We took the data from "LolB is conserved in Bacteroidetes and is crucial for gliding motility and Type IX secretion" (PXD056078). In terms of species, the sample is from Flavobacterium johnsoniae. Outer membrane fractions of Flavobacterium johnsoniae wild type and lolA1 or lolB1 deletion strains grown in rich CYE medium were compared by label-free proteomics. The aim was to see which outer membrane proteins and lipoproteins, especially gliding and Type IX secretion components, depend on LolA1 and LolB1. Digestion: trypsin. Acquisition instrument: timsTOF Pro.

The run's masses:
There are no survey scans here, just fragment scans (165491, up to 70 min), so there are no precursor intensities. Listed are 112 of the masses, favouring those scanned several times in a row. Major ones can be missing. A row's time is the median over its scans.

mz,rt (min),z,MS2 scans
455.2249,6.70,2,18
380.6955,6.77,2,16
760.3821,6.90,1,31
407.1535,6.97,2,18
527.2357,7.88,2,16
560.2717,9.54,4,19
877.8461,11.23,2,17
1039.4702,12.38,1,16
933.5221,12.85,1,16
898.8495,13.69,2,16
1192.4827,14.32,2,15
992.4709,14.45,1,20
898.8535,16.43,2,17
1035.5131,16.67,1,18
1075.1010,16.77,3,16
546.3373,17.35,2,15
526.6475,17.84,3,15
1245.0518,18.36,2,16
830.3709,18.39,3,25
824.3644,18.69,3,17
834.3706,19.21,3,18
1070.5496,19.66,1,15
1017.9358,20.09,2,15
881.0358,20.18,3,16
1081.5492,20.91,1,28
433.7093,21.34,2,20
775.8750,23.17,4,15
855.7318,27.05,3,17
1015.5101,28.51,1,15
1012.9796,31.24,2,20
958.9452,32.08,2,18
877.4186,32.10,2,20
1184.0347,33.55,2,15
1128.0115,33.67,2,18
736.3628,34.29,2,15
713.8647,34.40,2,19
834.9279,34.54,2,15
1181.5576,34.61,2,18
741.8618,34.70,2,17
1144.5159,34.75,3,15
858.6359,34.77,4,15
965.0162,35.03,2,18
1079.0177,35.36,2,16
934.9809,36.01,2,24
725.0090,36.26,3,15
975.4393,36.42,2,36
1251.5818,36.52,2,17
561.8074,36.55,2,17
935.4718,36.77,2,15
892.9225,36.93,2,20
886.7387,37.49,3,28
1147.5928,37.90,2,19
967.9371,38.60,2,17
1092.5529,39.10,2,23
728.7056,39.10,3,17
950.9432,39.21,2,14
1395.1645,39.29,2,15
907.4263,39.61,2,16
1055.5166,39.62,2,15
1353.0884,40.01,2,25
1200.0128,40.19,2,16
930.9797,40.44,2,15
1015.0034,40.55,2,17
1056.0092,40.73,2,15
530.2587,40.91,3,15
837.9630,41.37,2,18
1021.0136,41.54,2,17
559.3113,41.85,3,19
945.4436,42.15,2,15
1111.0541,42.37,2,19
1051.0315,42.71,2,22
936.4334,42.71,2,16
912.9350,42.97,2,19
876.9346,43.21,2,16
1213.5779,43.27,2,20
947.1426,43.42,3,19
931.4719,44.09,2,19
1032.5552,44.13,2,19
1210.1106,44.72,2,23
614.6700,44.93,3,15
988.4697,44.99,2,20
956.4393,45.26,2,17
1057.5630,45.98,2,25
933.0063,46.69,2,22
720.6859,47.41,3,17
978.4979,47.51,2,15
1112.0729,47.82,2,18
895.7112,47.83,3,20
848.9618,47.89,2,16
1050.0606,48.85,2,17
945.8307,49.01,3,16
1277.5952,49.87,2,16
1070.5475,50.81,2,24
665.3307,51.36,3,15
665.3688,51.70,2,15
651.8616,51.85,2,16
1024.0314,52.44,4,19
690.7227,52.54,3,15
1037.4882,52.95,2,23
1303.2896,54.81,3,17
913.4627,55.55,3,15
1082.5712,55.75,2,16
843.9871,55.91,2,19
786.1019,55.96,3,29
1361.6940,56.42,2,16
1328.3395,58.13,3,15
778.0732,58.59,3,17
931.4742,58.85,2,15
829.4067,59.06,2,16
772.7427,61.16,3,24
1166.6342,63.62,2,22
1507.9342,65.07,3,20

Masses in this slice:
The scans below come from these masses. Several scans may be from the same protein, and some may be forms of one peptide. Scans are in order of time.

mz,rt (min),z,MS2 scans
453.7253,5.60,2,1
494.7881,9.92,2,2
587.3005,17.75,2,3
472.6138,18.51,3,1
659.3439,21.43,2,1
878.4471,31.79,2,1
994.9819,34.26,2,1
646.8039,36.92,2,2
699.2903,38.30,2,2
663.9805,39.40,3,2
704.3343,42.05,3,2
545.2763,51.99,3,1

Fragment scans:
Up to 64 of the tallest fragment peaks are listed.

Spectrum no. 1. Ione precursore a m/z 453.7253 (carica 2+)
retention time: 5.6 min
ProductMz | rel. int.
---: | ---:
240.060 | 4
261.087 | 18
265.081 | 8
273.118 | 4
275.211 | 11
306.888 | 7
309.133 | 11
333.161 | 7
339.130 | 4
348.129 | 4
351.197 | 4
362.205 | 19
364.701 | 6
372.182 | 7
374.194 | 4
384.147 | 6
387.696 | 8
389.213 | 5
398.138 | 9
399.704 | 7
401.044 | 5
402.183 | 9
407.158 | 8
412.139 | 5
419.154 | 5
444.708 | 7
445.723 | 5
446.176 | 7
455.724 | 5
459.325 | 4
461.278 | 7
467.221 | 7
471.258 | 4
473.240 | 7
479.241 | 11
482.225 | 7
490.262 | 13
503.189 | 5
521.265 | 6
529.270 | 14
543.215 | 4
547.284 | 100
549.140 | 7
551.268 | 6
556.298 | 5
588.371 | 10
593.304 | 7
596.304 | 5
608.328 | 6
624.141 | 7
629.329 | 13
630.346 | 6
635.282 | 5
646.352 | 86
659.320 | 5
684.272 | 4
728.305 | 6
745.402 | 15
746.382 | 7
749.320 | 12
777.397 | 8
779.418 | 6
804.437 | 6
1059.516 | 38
Call: EMVGQSQK, probable, 85%
Source protein: Glutamate synthase [NADPH] large chain (SAMN05444388_106100, A0A1M5PZL2)
Peaks accounted for: 261.087 = b2, 273.118 = GQS internal, 362.205 = y3, 473.240 = y4-NH3, 490.262 = y4, 529.270 = y5-H2O, 547.284 = y5, 629.329 = y6-NH3, 646.352 = y6, 777.397 = y7

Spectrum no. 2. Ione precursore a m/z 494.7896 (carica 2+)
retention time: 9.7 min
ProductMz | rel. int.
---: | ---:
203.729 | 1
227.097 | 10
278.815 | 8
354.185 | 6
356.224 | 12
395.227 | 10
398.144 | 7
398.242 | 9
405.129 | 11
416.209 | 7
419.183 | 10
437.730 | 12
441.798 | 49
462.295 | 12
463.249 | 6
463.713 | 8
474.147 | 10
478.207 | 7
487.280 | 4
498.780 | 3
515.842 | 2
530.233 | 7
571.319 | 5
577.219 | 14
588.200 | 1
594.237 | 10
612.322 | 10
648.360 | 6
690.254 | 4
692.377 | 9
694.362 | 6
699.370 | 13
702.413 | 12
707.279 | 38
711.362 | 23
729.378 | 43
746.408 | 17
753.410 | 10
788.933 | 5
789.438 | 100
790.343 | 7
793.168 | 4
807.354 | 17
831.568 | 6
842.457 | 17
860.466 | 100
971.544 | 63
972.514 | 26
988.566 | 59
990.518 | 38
Call: KAPETTTIK, probable, 85%
Source protein: Candidate beta-D-/alpha-L glycosyltransferase Glycosyltransferase family 2 (Fjoh_0318, A5FN69)
Peaks accounted for: 395.227 = y7 2+, 462.295 = y4, 692.377 = y6, 711.362 = b7-H2O, 729.378 = b7, 789.438 = y7, 842.457 = b8, 860.466 = y8, 988.566 = prec

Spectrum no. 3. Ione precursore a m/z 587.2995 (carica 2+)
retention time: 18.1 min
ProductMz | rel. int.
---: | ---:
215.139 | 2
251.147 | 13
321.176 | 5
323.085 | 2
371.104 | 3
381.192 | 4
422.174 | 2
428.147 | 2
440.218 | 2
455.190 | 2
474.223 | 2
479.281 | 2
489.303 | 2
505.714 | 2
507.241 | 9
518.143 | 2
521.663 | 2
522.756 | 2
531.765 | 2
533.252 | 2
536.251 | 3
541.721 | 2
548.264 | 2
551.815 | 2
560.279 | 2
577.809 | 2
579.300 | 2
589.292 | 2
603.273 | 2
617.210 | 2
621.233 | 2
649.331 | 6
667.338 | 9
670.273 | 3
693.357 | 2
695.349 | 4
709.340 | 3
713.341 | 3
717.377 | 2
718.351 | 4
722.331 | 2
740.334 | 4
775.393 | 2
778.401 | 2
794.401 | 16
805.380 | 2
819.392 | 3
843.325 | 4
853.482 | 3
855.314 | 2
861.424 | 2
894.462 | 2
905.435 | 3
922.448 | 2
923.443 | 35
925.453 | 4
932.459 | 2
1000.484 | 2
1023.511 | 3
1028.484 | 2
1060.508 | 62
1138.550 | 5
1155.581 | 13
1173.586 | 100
Call: LHETSVWSSK, confident, 99%
Source protein: Candidate beta-D-/alpha-L glycosyltransferase Glycosyltransferase family 2 (Fjoh_0318, A5FN69)
Peaks accounted for: 251.147 = b2, 321.176 = y3, 455.190 = HETS internal, 589.292 = y5-NH3, 649.331 = b6-H2O, 667.338 = b6, 693.357 = y6, 794.401 = y7, 905.435 = y8-H2O, 923.443 = y8, 1060.508 = y9, 1173.586 = prec

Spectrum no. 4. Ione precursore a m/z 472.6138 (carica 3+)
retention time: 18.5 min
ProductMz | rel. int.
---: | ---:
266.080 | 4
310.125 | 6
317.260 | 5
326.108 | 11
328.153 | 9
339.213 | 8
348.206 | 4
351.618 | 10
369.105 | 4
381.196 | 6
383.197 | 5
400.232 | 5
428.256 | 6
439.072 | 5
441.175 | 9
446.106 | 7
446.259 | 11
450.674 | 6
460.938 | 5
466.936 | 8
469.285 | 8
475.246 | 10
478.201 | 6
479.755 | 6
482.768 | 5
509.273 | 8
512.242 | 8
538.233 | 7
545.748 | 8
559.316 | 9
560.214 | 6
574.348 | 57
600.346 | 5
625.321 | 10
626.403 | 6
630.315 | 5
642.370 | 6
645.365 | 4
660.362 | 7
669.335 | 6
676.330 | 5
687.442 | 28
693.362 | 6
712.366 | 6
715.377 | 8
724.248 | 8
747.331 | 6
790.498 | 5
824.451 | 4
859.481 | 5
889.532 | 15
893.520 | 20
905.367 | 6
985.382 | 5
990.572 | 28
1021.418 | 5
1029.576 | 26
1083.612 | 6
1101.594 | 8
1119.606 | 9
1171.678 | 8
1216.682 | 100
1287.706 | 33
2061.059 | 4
Relative to scan 2, the neutral mass is about 427.25 Da heavier. Shifted by that mass: scan 2's y4 to 889.532 (y8 here), y7 to 1216.682 (y11 here), y8 to 1287.706 (y12 here).
Call: KAPETTTIKDLAK, probable, 90%
Source protein: Candidate beta-D-/alpha-L glycosyltransferase Glycosyltransferase family 2 (Fjoh_0318, A5FN69)
Peaks accounted for: 428.256 = y4-H2O, 446.259 = y4, 466.936 = prec-NH3 3+, 509.273 = b5-H2O, 574.348 = y5, 687.442 = y6, 824.451 = b8-H2O, 889.532 = y8, 990.572 = y9, 1101.594 = y10-H2O, 1119.606 = y10, 1216.682 = y11, 1287.706 = y12

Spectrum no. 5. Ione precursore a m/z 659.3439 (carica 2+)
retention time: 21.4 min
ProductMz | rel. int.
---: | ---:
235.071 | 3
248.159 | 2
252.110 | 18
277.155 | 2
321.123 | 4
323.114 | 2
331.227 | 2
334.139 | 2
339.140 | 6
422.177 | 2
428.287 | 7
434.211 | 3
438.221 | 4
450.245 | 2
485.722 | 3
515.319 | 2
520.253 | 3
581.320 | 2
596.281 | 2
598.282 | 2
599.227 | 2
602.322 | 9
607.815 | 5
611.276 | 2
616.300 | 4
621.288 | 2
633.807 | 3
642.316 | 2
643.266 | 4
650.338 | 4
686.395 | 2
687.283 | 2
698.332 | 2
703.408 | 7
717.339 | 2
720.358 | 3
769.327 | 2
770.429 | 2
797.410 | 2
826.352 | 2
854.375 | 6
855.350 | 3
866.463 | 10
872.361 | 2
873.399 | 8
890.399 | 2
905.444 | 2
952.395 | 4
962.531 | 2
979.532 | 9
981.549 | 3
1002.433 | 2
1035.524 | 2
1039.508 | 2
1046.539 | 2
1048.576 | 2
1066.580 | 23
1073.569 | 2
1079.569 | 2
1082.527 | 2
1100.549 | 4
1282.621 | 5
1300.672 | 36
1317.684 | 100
Call: NHSLYTSSPLAK, confident, 99%
Source protein: Glutamate synthase [NADPH] large chain (SAMN05444388_106100, A0A1M5PZL2)
Peaks accounted for: 252.110 = b2, 339.140 = b3, 428.287 = y4, 434.211 = b4-H2O, 485.722 = b9-NH3 2+, 515.319 = y5, 602.322 = y11 2+, 650.338 = prec-H2O 2+, 698.332 = b6-H2O, 703.408 = y7, 866.463 = y8, 890.399 = b8, 962.531 = y9-NH3, 1048.576 = y10-H2O, 1066.580 = y10, 1082.527 = b10-H2O, 1100.549 = b10, 1317.684 = prec

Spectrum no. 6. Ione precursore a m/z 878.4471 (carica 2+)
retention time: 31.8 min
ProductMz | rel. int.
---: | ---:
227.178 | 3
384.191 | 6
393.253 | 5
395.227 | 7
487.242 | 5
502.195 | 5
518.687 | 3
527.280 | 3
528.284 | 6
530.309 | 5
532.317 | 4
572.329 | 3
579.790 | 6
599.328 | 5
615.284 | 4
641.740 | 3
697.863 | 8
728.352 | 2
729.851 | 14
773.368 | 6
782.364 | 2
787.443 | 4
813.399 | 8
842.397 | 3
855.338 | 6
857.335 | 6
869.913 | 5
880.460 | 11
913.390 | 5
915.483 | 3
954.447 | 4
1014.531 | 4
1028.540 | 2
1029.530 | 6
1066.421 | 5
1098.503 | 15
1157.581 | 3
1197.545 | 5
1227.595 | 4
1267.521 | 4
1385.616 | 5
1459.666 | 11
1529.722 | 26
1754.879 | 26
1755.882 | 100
Call: ILADWENQQQHFVK, confident, 99%
Source protein: Glutamate synthase [NADPH] large chain (SAMN05444388_106100, A0A1M5PZL2)
Peaks accounted for: 227.178 = b2, 393.253 = y3, 395.227 = b4-H2O, 502.195 = ADWE internal, 530.309 = y4, 599.328 = b5, 728.352 = b6, 729.851 = y11 2+, 813.399 = y13-NH3 2+, 842.397 = b7, 1028.540 = y8, 1098.503 = b9, 1157.581 = y9, 1529.722 = y12

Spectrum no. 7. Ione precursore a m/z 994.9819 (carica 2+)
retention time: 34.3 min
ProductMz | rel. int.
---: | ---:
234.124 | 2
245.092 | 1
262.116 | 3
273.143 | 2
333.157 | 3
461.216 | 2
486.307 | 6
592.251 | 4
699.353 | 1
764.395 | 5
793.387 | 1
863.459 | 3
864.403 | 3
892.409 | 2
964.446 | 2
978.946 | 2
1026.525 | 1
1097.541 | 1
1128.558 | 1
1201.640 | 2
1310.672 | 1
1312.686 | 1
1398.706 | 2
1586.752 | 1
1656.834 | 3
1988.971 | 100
Call: NFAAGMSGGVAYVYDPNKK, confident, 99%
Source protein: Glutamate synthase [NADPH] large chain (SAMN05444388_106100, A0A1M5PZL2)
Peaks accounted for: 234.124 = a2, 245.092 = b2-NH3, 262.116 = b2, 333.157 = b3, 461.216 = b5, 486.307 = y4, 592.251 = b6, 699.353 = y13 2+, 764.395 = y6, 793.387 = y15 2+, 863.459 = y7, 864.403 = a10, 892.409 = b10, 1026.525 = y8, 1097.541 = y9, 1310.672 = y12, 1656.834 = y16

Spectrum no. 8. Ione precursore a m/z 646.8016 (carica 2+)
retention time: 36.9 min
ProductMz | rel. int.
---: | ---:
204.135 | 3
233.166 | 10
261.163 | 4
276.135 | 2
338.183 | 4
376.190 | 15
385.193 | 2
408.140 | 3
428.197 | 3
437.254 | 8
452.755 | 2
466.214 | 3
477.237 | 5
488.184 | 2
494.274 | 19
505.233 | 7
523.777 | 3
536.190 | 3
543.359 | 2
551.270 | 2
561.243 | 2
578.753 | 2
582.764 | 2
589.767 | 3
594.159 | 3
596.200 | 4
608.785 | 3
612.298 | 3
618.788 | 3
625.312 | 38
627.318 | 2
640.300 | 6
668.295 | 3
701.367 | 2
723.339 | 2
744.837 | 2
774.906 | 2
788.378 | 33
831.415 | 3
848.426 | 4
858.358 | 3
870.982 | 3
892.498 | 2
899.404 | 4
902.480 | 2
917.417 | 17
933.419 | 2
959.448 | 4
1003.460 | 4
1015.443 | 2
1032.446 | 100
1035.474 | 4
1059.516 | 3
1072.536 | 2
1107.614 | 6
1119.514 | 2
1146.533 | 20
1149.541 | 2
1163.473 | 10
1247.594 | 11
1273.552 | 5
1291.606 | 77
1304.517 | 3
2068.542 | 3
Call: FIDEYMGVYR, confident, 99%
Source protein: Candidate beta-D-/alpha-L glycosyltransferase Glycosyltransferase family 2 (Fjoh_0318, A5FN69)
Peaks accounted for: 233.166 = a2, 261.163 = b2, 338.183 = y2, 376.190 = b3, 408.140 = DEY internal, 437.254 = y3, 477.237 = y4-NH3, 494.274 = y4, 505.233 = b4, 625.312 = y5, 640.300 = a5, 668.295 = b5, 788.378 = y6, 899.404 = y7-H2O, 917.417 = y7, 1032.446 = y8

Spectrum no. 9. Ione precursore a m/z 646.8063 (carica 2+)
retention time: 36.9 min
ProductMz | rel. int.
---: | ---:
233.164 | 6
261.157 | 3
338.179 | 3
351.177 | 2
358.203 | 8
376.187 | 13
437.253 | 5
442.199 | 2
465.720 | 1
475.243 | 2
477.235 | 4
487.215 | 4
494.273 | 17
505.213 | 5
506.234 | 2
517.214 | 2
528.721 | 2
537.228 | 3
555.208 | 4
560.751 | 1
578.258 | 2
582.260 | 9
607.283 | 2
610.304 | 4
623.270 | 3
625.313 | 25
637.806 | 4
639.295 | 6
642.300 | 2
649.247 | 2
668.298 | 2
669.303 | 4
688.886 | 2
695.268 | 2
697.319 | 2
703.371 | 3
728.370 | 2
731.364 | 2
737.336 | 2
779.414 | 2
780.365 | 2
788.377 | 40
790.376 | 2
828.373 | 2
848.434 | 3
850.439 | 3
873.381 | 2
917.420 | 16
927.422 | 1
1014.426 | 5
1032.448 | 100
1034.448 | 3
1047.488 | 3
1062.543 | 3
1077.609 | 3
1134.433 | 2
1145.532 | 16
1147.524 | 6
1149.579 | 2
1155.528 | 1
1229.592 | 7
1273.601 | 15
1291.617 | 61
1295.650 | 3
Same precursor as scan 8 and at about the same time. The peaks in common include that scan's b5, y2, y3, y4, y5, y6, y7 and y8.
Call: FIDEYMGVYR, confident, 99%
Source protein: Candidate beta-D-/alpha-L glycosyltransferase Glycosyltransferase family 2 (Fjoh_0318, A5FN69)
Peaks accounted for: 233.164 = a2, 261.157 = b2, 338.179 = y2, 376.187 = b3, 437.253 = y3, 487.215 = b4-H2O, 494.273 = y4, 625.313 = y5, 668.298 = b5, 788.377 = y6, 917.420 = y7, 1032.448 = y8, 1145.532 = y9

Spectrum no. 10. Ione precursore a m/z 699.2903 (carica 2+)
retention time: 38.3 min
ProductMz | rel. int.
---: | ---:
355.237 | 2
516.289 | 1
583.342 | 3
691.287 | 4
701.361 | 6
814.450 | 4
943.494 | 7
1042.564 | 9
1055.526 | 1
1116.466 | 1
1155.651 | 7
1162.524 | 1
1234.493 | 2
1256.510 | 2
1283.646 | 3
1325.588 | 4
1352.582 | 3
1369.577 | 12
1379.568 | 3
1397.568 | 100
Call: unidentified

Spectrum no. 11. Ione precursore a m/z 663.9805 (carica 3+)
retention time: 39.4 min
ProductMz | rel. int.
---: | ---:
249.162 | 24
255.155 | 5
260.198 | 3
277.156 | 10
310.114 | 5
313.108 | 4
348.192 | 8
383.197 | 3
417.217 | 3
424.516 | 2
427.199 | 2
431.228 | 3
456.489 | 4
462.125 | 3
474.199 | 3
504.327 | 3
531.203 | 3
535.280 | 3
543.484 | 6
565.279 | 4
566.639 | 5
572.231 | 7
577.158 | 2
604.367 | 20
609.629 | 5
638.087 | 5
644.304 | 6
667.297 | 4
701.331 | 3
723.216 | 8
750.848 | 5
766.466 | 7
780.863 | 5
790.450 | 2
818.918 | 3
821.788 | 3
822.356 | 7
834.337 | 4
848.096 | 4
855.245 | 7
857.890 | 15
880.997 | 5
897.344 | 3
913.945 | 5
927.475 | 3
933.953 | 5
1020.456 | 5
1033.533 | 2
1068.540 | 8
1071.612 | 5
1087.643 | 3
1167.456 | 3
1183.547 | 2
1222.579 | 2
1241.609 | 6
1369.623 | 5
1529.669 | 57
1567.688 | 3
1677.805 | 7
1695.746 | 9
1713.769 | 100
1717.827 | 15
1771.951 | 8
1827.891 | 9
Call: YIALC[Carbamidomethyl]EGDDYWTDKLK, confident, 99%
Source protein: Candidate beta-D-/alpha-L glycosyltransferase Glycosyltransferase family 2 (Fjoh_0318, A5FN69)
Peaks accounted for: 249.162 = a2, 260.198 = y2, 277.156 = b2, 348.192 = b3, 604.367 = y5, 609.629 = y15 3+, 790.450 = y6, 913.945 = y15 2+, 1068.540 = y8, 1183.547 = y9, 1222.579 = y10-H2O, 1369.623 = y11, 1529.669 = y12, 1695.746 = y14-H2O, 1713.769 = y14

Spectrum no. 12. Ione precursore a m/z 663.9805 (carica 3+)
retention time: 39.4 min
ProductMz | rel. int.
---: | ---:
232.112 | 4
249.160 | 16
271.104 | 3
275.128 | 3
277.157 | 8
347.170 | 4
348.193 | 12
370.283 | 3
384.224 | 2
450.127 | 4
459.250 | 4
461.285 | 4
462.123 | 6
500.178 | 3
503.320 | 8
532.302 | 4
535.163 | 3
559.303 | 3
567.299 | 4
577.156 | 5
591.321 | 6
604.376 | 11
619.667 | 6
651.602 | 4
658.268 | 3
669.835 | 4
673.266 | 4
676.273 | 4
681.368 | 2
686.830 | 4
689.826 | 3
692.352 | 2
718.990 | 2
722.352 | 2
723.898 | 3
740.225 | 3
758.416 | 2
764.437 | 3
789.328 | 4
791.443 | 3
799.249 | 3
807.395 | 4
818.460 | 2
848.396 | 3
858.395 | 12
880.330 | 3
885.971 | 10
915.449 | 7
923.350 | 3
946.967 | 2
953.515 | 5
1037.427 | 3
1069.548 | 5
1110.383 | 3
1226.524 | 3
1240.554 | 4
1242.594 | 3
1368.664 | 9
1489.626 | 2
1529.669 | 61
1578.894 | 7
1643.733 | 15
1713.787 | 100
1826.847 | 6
The same precursor as scan 11 and at about the same time. The peaks in common include that scan's b2, b3, y5, y12 and y14.
Call: YIALC[Carbamidomethyl]EGDDYWTDKLK, probable, 90%
Source protein: Candidate beta-D-/alpha-L glycosyltransferase Glycosyltransferase family 2 (Fjoh_0318, A5FN69)
Peaks accounted for: 249.160 = a2, 277.157 = b2, 348.193 = b3, 370.283 = y3-H2O, 461.285 = b4, 503.320 = y4, 604.376 = y5, 848.396 = y14-H2O 2+, 953.515 = y7, 1037.427 = b9, 1529.669 = y12, 1713.787 = y14, 1826.847 = y15

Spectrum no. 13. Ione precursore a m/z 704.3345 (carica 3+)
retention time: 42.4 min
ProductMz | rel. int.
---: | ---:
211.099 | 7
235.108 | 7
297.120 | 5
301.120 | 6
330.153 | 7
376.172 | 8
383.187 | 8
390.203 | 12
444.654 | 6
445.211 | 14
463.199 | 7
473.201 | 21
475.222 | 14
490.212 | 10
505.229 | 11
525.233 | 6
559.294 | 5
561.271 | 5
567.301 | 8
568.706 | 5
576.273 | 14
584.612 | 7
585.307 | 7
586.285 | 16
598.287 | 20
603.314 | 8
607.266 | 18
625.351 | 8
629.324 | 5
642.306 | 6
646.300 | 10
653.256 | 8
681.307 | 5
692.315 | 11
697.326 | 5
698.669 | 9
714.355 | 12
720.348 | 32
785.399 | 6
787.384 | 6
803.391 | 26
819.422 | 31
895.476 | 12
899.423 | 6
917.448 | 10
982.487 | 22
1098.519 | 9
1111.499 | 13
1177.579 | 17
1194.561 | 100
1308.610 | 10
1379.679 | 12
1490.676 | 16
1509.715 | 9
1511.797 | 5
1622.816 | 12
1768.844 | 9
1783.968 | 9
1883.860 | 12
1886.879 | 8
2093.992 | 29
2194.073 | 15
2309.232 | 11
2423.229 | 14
Call: QVDFLEANPDYVIC[Carbamidomethyl]YHK, confident, 99%
Source protein: Candidate beta-D-/alpha-L glycosyltransferase Glycosyltransferase family 2 (Fjoh_0318, A5FN69)
Peaks accounted for: 390.203 = FLE internal, 473.201 = b4-NH3, 475.222 = PDYV internal, 505.229 = DFLE internal, 585.307 = b5-H2O, 586.285 = b5-NH3, 603.314 = b5, 607.266 = y4, 646.300 = y10-NH3 2+, 681.307 = y11-H2O 2+, 698.669 = prec-NH3 3+, 714.355 = b6-H2O, 720.348 = y5, 803.391 = b7, 819.422 = y6, 899.423 = b8-H2O, 917.448 = b8, 982.487 = y7, 1111.499 = b10-H2O, 1194.561 = y9, 1308.610 = y10, 1490.676 = y12-H2O, 1768.844 = y14, 1883.860 = y15

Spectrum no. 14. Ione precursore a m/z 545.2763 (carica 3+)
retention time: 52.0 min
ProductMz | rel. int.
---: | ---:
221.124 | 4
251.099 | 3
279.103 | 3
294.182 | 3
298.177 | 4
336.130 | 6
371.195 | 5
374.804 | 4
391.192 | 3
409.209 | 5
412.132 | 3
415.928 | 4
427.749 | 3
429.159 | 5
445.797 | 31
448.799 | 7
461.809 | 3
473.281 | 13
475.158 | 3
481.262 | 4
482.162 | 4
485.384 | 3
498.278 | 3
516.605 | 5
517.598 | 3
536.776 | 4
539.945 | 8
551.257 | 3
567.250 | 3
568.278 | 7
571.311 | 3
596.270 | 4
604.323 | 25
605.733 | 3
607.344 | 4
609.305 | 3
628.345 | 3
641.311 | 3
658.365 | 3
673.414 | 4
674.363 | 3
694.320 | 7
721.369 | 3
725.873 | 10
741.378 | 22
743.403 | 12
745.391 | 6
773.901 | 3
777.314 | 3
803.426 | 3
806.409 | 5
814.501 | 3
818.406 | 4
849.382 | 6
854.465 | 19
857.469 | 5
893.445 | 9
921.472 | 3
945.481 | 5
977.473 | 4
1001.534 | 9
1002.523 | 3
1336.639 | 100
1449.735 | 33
Call: SPIGDYFLHMLNAR, confident, 99%
Source protein: Candidate beta-D-/alpha-L glycosyltransferase Glycosyltransferase family 2 (Fjoh_0318, A5FN69)
Peaks accounted for: 298.177 = b3, 371.195 = y6 2+, 473.281 = y4, 604.323 = y5, 741.378 = y6, 773.901 = y13 2+, 854.465 = y7, 893.445 = b8, 1001.534 = y8, 1336.639 = y11, 1449.735 = y12

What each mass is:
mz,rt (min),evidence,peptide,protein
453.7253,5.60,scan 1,EMVGQSQK,Glutamate synthase [NADPH] large chain (A0A1M5PZL2)
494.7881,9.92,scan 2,KAPETTTIK,Candidate beta-D-/alpha-L glycosyltransferase Glycosyltransferase family 2 (A5FN69)
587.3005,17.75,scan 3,LHETSVWSSK,Candidate beta-D-/alpha-L glycosyltransferase Glycosyltransferase family 2 (A5FN69)
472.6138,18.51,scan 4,KAPETTTIKDLAK,Candidate beta-D-/alpha-L glycosyltransferase Glycosyltransferase family 2 (A5FN69)
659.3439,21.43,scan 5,NHSLYTSSPLAK,Glutamate synthase [NADPH] large chain (A0A1M5PZL2)
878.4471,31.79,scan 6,ILADWENQQQHFVK,Glutamate synthase [NADPH] large chain (A0A1M5PZL2)
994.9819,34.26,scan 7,NFAAGMSGGVAYVYDPNKK,Glutamate synthase [NADPH] large chain (A0A1M5PZL2)
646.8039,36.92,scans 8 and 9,FIDEYMGVYR,Candidate beta-D-/alpha-L glycosyltransferase Glycosyltransferase family 2 (A5FN69)
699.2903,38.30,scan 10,unassigned,-
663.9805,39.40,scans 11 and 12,YIALC[Carbamidomethyl]EGDDYWTDKLK,Candidate beta-D-/alpha-L glycosyltransferase Glycosyltransferase family 2 (A5FN69)
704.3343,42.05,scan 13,QVDFLEANPDYVIC[Carbamidomethyl]YHK,Candidate beta-D-/alpha-L glycosyltransferase Glycosyltransferase family 2 (A5FN69)
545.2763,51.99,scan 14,SPIGDYFLHMLNAR,Candidate beta-D-/alpha-L glycosyltransferase Glycosyltransferase family 2 (A5FN69)

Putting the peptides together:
- Scans 1, 5, 6 and 7: 4 peptides of Glutamate synthase [NADPH] large chain (SAMN05444388_106100, A0A1M5PZL2). These scans cover residues 1196-1203, 1420-1438, 1468-1479 and 1481-1494 of its 1519 residues.
- Scans 2, 3, 4, 8, 9, 11, 12, 13 and 14: 7 peptides of Candidate beta-D-/alpha-L glycosyltransferase Glycosyltransferase family 2 (Fjoh_0318, A5FN69). These scans cover residues 95-110, 114-130, 147-159, 185-198 and 204-223 of its 285 residues.